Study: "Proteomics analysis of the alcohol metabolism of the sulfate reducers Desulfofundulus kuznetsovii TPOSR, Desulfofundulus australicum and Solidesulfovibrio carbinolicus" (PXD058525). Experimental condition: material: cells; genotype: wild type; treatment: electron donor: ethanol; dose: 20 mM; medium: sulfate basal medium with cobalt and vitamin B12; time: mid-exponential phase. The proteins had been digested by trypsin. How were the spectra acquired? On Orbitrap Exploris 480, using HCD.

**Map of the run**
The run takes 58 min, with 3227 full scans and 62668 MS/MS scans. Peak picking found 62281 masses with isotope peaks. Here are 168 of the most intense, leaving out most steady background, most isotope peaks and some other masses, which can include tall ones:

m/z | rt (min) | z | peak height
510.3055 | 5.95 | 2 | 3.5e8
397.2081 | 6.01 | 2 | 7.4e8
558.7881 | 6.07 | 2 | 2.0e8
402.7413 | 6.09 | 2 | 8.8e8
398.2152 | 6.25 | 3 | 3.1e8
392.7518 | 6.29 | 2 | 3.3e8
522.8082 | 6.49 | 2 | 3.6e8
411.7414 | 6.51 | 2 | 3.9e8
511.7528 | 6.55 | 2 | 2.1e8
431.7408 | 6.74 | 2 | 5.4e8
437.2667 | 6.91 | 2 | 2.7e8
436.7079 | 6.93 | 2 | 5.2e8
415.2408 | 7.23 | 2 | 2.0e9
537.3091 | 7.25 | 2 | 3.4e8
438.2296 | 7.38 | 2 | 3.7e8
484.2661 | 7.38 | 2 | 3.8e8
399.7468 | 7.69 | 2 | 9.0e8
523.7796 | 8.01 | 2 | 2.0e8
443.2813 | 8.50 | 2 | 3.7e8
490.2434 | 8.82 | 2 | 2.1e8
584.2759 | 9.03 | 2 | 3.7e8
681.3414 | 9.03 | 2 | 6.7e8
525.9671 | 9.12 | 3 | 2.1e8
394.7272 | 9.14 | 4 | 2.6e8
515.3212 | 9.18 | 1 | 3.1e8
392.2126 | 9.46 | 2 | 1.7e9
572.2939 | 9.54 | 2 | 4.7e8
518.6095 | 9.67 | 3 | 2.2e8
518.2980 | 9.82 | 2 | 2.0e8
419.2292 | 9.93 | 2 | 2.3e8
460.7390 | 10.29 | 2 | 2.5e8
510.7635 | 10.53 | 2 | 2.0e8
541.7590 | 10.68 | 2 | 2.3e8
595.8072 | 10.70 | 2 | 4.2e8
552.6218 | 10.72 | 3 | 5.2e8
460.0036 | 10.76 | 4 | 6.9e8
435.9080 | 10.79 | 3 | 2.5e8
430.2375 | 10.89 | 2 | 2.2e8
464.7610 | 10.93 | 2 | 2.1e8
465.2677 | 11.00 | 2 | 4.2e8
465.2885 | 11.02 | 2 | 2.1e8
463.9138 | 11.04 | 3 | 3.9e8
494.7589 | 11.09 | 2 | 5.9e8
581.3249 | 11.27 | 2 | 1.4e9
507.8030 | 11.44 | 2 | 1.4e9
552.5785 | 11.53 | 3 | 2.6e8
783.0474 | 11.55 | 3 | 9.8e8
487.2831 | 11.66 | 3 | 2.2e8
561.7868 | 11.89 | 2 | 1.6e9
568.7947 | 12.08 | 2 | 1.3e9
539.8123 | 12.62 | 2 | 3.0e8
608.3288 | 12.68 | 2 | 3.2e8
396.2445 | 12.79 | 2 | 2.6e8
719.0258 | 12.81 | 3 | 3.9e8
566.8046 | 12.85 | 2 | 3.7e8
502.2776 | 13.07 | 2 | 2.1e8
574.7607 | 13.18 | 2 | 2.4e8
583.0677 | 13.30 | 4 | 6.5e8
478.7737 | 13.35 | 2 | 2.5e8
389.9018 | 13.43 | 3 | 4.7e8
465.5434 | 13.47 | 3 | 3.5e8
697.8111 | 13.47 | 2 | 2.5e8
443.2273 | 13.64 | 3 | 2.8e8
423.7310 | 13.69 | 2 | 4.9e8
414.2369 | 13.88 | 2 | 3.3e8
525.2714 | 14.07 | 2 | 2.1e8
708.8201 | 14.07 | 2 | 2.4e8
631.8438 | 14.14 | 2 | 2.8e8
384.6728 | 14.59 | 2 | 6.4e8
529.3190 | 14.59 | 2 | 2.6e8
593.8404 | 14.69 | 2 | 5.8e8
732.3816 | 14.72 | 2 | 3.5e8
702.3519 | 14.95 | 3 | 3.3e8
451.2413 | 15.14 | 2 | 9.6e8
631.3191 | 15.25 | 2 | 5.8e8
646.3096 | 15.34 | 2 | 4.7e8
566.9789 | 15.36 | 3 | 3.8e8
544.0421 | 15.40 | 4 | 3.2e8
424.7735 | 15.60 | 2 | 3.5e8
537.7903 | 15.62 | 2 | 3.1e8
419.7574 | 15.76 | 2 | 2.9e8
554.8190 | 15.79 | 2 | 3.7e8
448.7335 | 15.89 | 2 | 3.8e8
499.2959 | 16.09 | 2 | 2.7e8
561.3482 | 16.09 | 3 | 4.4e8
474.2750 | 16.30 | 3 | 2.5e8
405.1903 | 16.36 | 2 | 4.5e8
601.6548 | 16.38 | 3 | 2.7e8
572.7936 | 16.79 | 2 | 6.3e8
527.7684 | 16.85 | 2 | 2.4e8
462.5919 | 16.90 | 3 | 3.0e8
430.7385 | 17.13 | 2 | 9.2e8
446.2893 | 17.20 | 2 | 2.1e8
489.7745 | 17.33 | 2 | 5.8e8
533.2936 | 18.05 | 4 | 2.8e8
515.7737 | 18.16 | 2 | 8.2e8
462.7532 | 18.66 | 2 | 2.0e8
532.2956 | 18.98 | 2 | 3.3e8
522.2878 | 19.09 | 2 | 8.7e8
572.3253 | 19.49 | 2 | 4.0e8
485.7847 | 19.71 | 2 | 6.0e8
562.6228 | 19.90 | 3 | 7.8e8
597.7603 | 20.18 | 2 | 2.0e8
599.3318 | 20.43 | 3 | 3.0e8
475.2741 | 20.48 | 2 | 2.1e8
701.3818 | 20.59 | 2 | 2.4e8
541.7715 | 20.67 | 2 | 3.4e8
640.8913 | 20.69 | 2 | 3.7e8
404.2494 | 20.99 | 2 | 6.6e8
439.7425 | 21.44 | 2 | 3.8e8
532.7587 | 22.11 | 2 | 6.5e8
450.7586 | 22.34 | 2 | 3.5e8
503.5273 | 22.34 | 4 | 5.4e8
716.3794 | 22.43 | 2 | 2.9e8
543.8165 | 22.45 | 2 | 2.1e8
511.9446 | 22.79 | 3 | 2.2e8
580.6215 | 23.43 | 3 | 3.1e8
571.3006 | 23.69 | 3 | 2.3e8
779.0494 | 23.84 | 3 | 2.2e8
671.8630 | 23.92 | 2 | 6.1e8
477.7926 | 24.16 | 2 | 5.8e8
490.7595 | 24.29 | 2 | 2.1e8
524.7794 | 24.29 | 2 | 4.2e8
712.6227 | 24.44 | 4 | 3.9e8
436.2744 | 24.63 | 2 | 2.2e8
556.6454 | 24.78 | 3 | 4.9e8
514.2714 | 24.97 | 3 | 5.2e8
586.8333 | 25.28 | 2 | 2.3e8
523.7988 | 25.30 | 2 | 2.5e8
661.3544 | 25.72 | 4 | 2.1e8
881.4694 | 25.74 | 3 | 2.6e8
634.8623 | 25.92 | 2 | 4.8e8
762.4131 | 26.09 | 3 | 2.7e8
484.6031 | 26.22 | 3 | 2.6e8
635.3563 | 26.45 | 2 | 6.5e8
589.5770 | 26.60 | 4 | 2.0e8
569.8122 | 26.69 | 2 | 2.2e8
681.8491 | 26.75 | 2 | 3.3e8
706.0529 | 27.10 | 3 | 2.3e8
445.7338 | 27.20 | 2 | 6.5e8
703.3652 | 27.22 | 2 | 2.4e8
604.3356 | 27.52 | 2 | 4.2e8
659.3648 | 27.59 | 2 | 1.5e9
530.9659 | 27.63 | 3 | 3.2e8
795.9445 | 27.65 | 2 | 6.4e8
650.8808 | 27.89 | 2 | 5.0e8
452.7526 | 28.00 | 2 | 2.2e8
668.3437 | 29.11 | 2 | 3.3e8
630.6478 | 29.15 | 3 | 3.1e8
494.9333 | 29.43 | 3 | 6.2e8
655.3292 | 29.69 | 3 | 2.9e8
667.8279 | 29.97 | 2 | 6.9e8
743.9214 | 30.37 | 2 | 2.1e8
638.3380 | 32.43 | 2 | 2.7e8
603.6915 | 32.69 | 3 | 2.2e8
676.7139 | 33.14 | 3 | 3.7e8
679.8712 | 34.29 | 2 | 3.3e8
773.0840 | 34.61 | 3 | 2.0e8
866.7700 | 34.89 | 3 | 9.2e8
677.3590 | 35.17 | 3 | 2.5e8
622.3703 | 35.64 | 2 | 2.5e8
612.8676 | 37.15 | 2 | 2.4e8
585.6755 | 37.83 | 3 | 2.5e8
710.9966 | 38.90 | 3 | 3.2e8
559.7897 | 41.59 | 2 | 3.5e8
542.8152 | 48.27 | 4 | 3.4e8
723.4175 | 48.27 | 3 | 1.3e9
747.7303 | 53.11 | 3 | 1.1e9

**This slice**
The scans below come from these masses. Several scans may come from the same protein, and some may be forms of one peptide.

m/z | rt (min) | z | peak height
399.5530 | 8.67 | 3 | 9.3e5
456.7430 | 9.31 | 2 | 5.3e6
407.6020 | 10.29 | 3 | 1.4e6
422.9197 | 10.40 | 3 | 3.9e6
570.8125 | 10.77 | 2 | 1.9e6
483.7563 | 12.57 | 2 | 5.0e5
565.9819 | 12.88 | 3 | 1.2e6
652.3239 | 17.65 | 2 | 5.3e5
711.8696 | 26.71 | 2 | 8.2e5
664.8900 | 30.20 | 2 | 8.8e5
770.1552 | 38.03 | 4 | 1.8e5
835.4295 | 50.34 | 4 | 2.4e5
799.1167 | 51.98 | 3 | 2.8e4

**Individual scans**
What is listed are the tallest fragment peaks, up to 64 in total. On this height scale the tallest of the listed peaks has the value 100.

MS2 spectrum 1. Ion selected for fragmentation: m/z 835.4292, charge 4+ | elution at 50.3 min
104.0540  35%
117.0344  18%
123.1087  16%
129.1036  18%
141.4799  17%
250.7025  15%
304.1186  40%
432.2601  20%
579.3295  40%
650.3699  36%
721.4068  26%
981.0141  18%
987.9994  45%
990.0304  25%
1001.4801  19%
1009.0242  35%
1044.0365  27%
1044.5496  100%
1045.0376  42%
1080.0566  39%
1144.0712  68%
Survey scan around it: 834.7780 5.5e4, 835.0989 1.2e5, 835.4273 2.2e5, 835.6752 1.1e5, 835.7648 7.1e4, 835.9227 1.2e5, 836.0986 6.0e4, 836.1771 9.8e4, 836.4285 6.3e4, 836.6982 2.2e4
Fragment matches: {"y(4)": 432.2601, "y(5)": 579.3295, "y(6)": 650.3699, "y(7)": 721.4068, "b(21)++": 1044.0365, "b(23)++": 1144.0712, "imm M": 104.0540}
What it could be: {"AAYHPEAITVVAAGALDHDALAEMAEAAFGSLR": "60%", "anything else": "40%"}

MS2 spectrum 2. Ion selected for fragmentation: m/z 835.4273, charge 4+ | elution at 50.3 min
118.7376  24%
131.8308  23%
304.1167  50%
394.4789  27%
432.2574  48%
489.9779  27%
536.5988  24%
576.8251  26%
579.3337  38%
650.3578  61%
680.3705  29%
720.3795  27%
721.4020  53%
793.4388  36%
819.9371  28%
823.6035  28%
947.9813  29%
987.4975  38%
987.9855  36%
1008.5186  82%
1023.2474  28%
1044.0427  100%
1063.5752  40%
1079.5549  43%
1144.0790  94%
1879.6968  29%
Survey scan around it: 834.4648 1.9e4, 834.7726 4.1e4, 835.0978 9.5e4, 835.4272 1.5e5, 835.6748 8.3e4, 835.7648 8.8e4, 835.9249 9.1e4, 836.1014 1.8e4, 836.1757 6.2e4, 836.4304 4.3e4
Fragment matches: {"y(4)": 432.2574, "y(5)": 579.3337, "y(6)": 650.3578, "y(7)": 721.4020, "b(20)++": 987.4975, "b(21)++": 1044.0427, "b(22)++": 1079.5549, "b(23)++": 1144.0790}
What it could be: {"AAYHPEAITVVAAGALDHDALAEMAEAAFGSLR": "90%"}

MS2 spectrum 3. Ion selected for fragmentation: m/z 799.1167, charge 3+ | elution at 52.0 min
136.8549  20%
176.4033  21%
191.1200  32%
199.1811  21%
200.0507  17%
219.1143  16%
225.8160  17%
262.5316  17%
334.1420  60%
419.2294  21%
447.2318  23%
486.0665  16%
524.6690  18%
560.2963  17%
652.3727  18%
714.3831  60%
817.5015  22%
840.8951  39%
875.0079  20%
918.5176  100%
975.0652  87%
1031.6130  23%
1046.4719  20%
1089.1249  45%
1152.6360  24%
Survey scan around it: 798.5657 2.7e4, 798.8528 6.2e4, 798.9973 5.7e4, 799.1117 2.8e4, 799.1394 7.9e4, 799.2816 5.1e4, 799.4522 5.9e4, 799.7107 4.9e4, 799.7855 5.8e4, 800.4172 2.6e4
Fragment matches: {"y(6)": 714.3831, "y(10)": 1152.6360, "y(14)++": 817.5015, "y(15)++": 875.0079, "y(16)++": 918.5176, "y(17)++": 975.0652, "y(18)++": 1031.6130, "y(19)++": 1089.1249, "b(2)": 219.1143, "b(3)": 334.1420, "b(4)": 447.2318, "a(2)": 191.1200, "a(4)": 419.2294}
What it could be: {"AFDILSDIVLRPLLDPEELAR": "90%"}

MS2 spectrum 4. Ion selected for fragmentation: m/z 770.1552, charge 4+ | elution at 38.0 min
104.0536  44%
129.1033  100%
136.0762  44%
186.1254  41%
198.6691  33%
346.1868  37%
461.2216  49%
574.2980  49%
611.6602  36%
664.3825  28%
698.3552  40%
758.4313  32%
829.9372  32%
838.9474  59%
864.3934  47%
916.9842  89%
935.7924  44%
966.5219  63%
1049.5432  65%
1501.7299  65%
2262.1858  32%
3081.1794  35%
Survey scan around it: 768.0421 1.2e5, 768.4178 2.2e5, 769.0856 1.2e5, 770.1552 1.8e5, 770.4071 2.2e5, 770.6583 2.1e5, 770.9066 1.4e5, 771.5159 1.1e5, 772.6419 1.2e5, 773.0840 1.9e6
Fragment matches: {"y(4)": 346.1868, "y(6)": 574.2980, "b(17)++": 838.9474, "b(19)++": 916.9842, "b(19)+++": 611.6602, "b(20)++": 966.5219, "b(17)-H2O++": 829.9372, "imm M": 104.0536}
What it could be: {"ARPLSGDHLSILTNGGSVGVMAADALLDGGGR": "60%", "anything else": "40%"}

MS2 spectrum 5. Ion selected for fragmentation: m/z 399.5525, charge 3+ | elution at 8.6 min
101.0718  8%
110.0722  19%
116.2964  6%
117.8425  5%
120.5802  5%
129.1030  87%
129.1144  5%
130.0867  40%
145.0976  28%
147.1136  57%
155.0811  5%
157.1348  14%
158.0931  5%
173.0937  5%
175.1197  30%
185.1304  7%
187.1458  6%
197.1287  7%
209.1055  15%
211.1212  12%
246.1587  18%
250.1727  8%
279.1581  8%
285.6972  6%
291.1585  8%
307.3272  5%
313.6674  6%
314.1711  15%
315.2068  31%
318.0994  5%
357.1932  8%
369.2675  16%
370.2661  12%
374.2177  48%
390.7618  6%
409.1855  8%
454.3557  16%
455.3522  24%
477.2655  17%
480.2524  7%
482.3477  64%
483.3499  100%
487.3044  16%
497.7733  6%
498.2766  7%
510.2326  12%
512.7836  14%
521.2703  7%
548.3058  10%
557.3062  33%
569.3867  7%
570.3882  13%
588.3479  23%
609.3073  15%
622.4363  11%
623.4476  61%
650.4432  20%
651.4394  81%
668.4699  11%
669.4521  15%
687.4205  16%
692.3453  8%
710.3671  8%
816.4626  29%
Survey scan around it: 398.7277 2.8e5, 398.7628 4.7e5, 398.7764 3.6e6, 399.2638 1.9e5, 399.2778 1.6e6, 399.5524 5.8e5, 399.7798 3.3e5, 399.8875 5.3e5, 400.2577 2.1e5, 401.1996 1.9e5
Fragment matches: {"y(1)": 175.1197, "y(2)": 246.1587, "y(3)": 374.2177, "y(4)": 487.3044, "y(5)": 588.3479, "y(6)": 687.4205, "y(7)": 816.4626, "y(8)++": 477.2655, "y(9)++": 512.7836, "y(10)++": 548.3058, "b(2)": 173.0937, "b(5)": 510.2326, "b(6)": 609.3073, "y(1)-NH3": 158.0931, "y(3)-NH3": 357.1932, "b(2)-H2O": 155.0811, "b(7)-H2O": 692.3453, "a(2)": 145.0976, "int AAHE": 409.1855, "imm Q": 101.0718, "imm H": 110.0722, "imm R": 129.1144}
What it could be: {"TAAHEVTIQAR": "99%"}

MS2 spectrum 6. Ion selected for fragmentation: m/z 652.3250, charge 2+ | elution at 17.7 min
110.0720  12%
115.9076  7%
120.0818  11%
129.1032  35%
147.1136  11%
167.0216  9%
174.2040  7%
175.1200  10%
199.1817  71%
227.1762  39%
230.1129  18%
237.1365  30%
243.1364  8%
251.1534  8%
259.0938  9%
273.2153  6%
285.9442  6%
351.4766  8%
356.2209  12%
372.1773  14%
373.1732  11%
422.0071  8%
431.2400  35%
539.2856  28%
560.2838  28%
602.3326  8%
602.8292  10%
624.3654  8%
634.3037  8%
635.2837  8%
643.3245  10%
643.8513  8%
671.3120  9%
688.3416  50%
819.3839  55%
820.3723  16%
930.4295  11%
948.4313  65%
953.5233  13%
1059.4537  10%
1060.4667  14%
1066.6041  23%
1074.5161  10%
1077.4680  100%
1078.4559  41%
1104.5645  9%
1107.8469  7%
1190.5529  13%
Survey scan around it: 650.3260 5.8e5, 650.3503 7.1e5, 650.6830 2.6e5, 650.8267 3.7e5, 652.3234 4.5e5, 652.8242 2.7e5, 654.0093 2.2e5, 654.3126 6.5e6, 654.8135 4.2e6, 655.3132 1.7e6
Fragment matches: {"y(1)": 175.1200, "y(4)": 431.2400, "y(5)": 560.2838, "y(6)": 688.3416, "y(7)": 819.3839, "y(8)": 948.4313, "y(9)": 1077.4680, "y(10)": 1190.5529, "b(2)": 227.1762, "b(3)": 356.2209, "b(8)": 930.4295, "y(6)-NH3": 671.3120, "y(9)-H2O": 1059.4537, "a(2)": 199.1817, "precursor-H2O++": 643.3245, "int LE": 243.1364, "int EE": 259.0938, "int LEE": 372.1773}
What it could be: {"LLEEMQEGAQR": "99%"}

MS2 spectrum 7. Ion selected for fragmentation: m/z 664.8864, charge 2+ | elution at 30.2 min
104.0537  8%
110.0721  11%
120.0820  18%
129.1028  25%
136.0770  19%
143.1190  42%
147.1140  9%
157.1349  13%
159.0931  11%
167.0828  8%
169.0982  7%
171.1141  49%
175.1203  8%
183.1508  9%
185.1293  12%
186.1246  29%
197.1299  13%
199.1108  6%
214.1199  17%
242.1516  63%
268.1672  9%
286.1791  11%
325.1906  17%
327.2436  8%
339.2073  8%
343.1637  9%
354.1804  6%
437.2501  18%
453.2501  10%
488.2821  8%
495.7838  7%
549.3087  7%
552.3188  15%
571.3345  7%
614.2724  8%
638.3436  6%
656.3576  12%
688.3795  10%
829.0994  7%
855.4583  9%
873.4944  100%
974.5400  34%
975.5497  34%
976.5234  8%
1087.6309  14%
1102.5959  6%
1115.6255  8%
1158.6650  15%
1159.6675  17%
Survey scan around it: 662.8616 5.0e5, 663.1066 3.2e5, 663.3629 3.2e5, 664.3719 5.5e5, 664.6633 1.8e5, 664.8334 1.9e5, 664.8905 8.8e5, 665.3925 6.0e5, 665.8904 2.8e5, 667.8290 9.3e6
Fragment matches: {"y(1)": 147.1140, "y(5)": 549.3087, "y(8)": 873.4944, "y(8)++": 437.2501, "y(9)": 974.5400, "y(10)": 1087.6309, "y(11)": 1158.6650, "b(2)": 171.1141, "b(3)": 242.1516, "y(1)-H2O": 129.1028, "a(2)": 143.1190, "int AL-CO": 157.1349, "int AL": 185.1293, "int TP": 199.1108, "int ALT-H2O": 268.1672, "int ALT": 286.1791, "int PLN": 325.1906, "imm M": 104.0537, "y(9) isotope": 975.5497, "y(11) isotope": 1159.6675}
What it could be: {"AVALTPLNMSLAK": "99%"}

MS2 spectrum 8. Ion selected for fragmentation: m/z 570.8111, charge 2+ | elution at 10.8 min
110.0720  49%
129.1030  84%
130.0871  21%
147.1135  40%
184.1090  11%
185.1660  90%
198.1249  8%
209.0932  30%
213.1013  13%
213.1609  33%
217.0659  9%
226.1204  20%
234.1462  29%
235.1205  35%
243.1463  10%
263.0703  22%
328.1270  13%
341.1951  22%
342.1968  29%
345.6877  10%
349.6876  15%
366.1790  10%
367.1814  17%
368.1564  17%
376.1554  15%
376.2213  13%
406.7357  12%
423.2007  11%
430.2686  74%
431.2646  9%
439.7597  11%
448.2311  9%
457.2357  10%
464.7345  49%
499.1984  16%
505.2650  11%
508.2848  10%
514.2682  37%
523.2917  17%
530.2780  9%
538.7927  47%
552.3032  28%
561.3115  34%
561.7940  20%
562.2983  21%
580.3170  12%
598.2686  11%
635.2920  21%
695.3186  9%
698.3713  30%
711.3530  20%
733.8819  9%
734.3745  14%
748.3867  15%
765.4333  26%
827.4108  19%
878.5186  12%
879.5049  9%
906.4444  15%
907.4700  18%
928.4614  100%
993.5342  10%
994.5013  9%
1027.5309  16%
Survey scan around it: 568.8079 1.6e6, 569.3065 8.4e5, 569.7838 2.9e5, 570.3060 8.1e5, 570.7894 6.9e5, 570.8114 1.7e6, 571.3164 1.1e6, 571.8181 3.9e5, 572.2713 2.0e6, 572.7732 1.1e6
Fragment matches: {"y(1)": 147.1135, "y(2)": 234.1462, "y(4)": 430.2686, "y(5)": 561.3115, "y(6)": 698.3713, "y(6)++": 349.6876, "y(7)": 827.4108, "y(8)": 928.4614, "y(8)++": 464.7345, "y(9)": 1027.5309, "y(9)++": 514.2682, "b(2)": 213.1609, "b(5)": 580.3170, "b(6)": 711.3530, "b(8)": 907.4700, "b(9)": 994.5013, "y(1)-H2O": 129.1030, "y(1)-NH3": 130.0871, "y(9)-H2O++": 505.2650, "a(2)": 185.1660, "precursor-NH3++": 562.2983, "int TEH": 368.1564, "int TEHM": 499.1984, "imm H": 110.0720}
What it could be: {"IVTEHMPVSK": "99%"}

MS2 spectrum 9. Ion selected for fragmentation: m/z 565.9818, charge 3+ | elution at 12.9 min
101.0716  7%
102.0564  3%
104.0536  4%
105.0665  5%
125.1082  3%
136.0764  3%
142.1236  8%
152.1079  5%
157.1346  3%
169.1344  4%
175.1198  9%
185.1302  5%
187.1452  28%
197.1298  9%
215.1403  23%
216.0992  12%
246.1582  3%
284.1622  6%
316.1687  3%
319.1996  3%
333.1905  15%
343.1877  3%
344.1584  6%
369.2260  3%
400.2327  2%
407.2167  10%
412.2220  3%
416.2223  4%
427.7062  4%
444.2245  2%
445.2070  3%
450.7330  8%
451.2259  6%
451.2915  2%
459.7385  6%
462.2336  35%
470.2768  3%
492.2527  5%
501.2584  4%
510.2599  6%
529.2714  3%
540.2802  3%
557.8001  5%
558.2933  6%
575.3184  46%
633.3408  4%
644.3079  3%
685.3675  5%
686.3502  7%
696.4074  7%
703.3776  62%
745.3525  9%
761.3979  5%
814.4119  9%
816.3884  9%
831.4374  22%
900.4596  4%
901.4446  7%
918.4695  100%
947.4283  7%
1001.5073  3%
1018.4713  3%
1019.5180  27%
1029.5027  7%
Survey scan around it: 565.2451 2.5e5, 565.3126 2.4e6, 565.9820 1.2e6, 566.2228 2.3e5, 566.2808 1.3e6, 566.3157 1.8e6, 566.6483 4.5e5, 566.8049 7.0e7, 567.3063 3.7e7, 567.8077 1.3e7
Fragment matches: {"y(1)": 175.1198, "y(3)": 369.2260, "y(4)": 470.2768, "y(5)": 633.3408, "y(7)": 761.3979, "b(7)": 696.4074, "y(10)-NH3++": 492.2527, "imm Q": 101.0716, "imm Y": 136.0764}
What it could be: {"KVQTAPAPAAGAYTPPR": "70%", "anything else": "30%"}
Apparently also in the isolation window: LTSQQIESAR, charge 2, m/z 566.81; its peaks: b(2) 215.1403, y(2) 246.1582, y(3) 333.1905, y(4) 462.2336, b(5) 558.2933, y(5) 575.3184, y(6) 703.3776, y(7) 831.4374, y(8) 918.4695, y(9) 1019.5180

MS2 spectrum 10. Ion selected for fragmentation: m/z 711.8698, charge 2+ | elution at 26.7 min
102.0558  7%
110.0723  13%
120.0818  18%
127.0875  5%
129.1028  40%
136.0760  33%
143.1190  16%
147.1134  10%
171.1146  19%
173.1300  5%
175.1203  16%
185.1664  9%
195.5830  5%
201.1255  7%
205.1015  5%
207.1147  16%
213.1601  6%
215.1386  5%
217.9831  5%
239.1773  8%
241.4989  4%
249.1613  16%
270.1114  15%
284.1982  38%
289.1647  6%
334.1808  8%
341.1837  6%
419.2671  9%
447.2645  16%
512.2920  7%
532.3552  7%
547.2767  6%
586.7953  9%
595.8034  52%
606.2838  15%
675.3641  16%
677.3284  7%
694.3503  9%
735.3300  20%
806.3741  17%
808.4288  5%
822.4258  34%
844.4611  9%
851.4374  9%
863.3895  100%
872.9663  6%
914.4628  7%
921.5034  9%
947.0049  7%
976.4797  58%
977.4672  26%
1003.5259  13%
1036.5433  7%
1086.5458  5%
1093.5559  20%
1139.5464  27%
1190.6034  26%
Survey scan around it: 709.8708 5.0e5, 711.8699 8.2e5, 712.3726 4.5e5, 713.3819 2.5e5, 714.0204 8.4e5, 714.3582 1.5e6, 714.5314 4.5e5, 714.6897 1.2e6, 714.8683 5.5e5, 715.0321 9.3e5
Fragment matches: {"y(1)": 175.1203, "y(2)": 289.1647, "y(5)": 606.2838, "y(6)": 735.3300, "y(7)": 806.3741, "y(8)": 863.3895, "y(9)": 976.4797, "y(10)": 1139.5464, "b(2)": 171.1146, "b(3)": 284.1982, "b(4)": 447.2645, "a(2)": 143.1190, "a(4)": 419.2671, "int YLG": 334.1808, "imm E": 102.0558, "imm Y": 136.0760}
What it could be: {"GLLYLGAESTENR": "99%"}

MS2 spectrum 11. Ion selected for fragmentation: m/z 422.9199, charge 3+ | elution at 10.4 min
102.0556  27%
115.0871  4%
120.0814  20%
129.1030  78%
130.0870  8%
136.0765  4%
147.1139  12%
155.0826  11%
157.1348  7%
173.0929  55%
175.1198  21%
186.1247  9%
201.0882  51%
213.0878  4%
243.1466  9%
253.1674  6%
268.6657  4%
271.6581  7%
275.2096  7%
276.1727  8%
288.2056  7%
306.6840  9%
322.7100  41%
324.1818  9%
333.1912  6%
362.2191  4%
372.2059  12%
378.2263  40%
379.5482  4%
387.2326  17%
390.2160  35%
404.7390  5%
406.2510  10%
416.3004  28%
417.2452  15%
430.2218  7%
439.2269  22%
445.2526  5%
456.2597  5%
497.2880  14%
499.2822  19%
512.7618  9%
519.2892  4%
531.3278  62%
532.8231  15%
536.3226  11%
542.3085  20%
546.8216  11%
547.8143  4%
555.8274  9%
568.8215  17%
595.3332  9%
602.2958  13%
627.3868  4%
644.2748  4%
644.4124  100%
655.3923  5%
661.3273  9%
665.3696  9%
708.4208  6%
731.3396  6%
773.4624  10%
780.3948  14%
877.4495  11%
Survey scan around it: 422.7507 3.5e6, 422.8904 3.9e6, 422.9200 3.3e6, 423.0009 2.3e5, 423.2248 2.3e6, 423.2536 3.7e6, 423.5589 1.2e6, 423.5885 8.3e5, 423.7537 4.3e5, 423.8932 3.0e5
Fragment matches: {"y(1)": 175.1198, "y(4)": 445.2526, "y(5)": 542.3085, "y(5)++": 271.6581, "y(6)": 655.3923, "y(7)++": 406.2510, "y(9)++": 499.2822, "y(9)+++": 333.1912, "b(4)": 456.2597, "b(5)++": 306.6840, "b(9)++": 497.2880, "b(10)++": 546.8216, "y(10)-NH3++": 568.8215, "b(2)-NH3": 253.1674, "b(5)-NH3": 595.3332, "b(6)-NH3": 708.4208, "precursor-NH3+++": 417.2452}
What it could be: {"IRADRLPNGVR": "99%"}

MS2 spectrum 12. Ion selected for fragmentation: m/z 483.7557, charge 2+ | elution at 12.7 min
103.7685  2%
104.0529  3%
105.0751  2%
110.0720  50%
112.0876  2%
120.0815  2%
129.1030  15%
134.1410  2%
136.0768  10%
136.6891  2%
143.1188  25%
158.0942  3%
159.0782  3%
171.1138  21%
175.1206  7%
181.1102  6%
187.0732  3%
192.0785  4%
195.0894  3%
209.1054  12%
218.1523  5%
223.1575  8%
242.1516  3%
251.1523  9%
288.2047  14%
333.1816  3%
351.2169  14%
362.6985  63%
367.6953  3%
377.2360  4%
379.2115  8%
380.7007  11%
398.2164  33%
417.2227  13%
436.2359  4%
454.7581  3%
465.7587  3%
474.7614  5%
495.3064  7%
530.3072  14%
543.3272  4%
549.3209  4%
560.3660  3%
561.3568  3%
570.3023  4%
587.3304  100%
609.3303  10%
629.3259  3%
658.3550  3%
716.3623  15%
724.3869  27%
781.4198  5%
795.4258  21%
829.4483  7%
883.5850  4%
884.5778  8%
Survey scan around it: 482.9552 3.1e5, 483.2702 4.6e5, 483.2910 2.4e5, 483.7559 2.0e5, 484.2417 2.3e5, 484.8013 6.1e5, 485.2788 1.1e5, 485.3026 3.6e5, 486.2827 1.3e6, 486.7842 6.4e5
Fragment matches: {"y(1)": 175.1206, "y(2)": 288.2047, "y(5)": 629.3259, "y(6)": 716.3623, "y(7)": 829.4483, "b(2)": 251.1523, "y(1)-NH3": 158.0942, "a(2)": 223.1575, "imm H": 110.0720, "imm R-NH3": 112.0876}
What it could be: {"HLSPEDLR": "99%"}

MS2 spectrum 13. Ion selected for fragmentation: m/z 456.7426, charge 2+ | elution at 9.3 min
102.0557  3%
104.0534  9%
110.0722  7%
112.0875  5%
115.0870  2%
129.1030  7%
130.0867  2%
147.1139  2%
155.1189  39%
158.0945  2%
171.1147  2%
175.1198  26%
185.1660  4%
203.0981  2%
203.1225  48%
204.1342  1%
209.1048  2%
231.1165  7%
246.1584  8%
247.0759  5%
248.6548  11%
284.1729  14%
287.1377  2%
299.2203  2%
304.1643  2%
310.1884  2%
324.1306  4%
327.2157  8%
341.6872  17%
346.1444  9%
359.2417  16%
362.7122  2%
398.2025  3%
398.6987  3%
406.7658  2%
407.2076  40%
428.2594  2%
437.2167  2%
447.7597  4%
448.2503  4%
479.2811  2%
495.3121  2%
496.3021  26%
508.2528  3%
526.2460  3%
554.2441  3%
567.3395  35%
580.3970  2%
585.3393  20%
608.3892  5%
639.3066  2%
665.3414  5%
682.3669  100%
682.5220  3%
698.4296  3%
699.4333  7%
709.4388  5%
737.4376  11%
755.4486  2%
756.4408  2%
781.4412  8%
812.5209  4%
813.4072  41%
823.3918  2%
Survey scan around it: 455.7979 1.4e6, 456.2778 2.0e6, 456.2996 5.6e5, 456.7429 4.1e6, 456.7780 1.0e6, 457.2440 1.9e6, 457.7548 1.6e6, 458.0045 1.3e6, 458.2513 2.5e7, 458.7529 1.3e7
Fragment matches: {"y(1)": 175.1198, "y(2)": 246.1584, "y(3)": 359.2417, "y(4)": 496.3021, "y(4)++": 248.6548, "y(5)": 567.3395, "y(5)++": 284.1729, "y(6)": 682.3669, "y(6)++": 341.6872, "y(7)": 813.4072, "y(7)++": 407.2076, "b(2)": 231.1165, "b(3)": 346.1444, "b(5)": 554.2441, "y(1)-NH3": 158.0945, "y(6)-NH3": 665.3414, "y(7)-H2O++": 398.2025, "y(7)-NH3++": 398.6987, "a(2)": 203.1225, "a(5)": 526.2460, "int AH": 209.1048, "int MD": 247.0759, "int DAH": 324.1306, "int DAHL": 437.2167, "imm M": 104.0534, "imm H": 110.0722, "imm R-NH3": 112.0875}
What it could be: {"VMDAHLAR": "99%"}

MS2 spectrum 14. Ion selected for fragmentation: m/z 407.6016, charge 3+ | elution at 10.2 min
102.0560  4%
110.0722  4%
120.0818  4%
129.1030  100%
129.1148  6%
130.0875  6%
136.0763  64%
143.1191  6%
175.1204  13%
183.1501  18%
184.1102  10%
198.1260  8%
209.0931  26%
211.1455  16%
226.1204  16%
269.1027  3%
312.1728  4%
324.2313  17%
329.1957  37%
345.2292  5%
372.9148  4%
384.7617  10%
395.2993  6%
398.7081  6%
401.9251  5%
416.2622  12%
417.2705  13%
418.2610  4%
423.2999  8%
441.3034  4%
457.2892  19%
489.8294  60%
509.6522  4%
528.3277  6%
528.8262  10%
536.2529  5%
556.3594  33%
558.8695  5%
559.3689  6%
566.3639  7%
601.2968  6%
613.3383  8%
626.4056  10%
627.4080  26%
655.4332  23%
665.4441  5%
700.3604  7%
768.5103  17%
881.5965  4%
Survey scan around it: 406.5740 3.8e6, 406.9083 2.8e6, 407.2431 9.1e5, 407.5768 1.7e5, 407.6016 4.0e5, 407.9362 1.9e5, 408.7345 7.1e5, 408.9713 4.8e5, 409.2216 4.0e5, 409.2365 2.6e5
Fragment matches: {"y(1)": 175.1204, "y(3)": 329.1957, "y(4)": 457.2892, "y(5)": 556.3594, "y(6)": 655.4332, "y(7)": 768.5103, "y(7)++": 384.7617, "y(8)": 881.5965, "y(8)++": 441.3034, "y(9)++": 489.8294, "b(5)": 566.3639, "b(6)": 665.4441, "y(3)-NH3": 312.1728, "b(2)-NH3": 226.1204, "precursor-NH3+++": 401.9251, "int PLL": 324.2313, "int PLLV": 423.2999, "imm R": 129.1148}
What it could be: {"NKPLLVVKPGR": "99%"}

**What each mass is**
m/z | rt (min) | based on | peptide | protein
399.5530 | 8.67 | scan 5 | TAAHEVTIQAR | GNAT family N-acetyltransferase (A0A4P6HP76)
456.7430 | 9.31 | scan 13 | VMDAHLAR | Insulinase family protein (A0A4P6HIV1)
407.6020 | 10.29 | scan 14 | NKPLLVVKPGR | GNAT family N-acetyltransferase (A0A4P6HP76)
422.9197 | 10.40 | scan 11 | IRADRLPNGVR | Insulinase family protein (A0A4P6HIV1)
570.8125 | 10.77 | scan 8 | IVTEHMPVSK | Insulinase family protein (A0A4P6HIV1)
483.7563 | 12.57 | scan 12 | HLSPEDLR | GNAT family N-acetyltransferase (A0A4P6HP76)
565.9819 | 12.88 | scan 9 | KVQTAPAPAAGAYTPPR (uncertain) | Insulinase family protein (A0A4P6HIV1), if the peptide is right
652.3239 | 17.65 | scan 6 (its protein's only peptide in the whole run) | LLEEMQEGAQR | histidine kinase (A0A4P6HRS2) (rests on one peptide)
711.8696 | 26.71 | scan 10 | GLLYLGAESTENR | Insulinase family protein (A0A4P6HIV1)
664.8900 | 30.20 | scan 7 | AVALTPLNMSLAK | GNAT family N-acetyltransferase (A0A4P6HP76)
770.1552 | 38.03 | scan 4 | ARPLSGDHLSILTNGGSVGVMAADALLDGGGR (uncertain) | GNAT family N-acetyltransferase (A0A4P6HP76), if the peptide is right
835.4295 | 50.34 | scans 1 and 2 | AAYHPEAITVVAAGALDHDALAEMAEAAFGSLR | Insulinase family protein (A0A4P6HIV1)
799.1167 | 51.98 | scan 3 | AFDILSDIVLRPLLDPEELAR | Insulinase family protein (A0A4P6HIV1)

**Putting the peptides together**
- Scans 2, 3, 8, 10, 11 and 13: 6 peptides of Insulinase family protein (C3Y92_03485, A0A4P6HIV1, Solidesulfovibrio carbinolicus). These scans cover residues 11-31, 99-127, 186-218 and 350-362 of its 419 residues. Scans 1 and 9 may belong here too.
- Scans 5, 7, 12 and 14: 4 peptides of GNAT family N-acetyltransferase (C3Y92_15155, A0A4P6HP76, Solidesulfovibrio carbinolicus). These scans cover residues 236-246, 587-597, 622-634 and 752-759 of its 899 residues. Scan 4 may belong here too.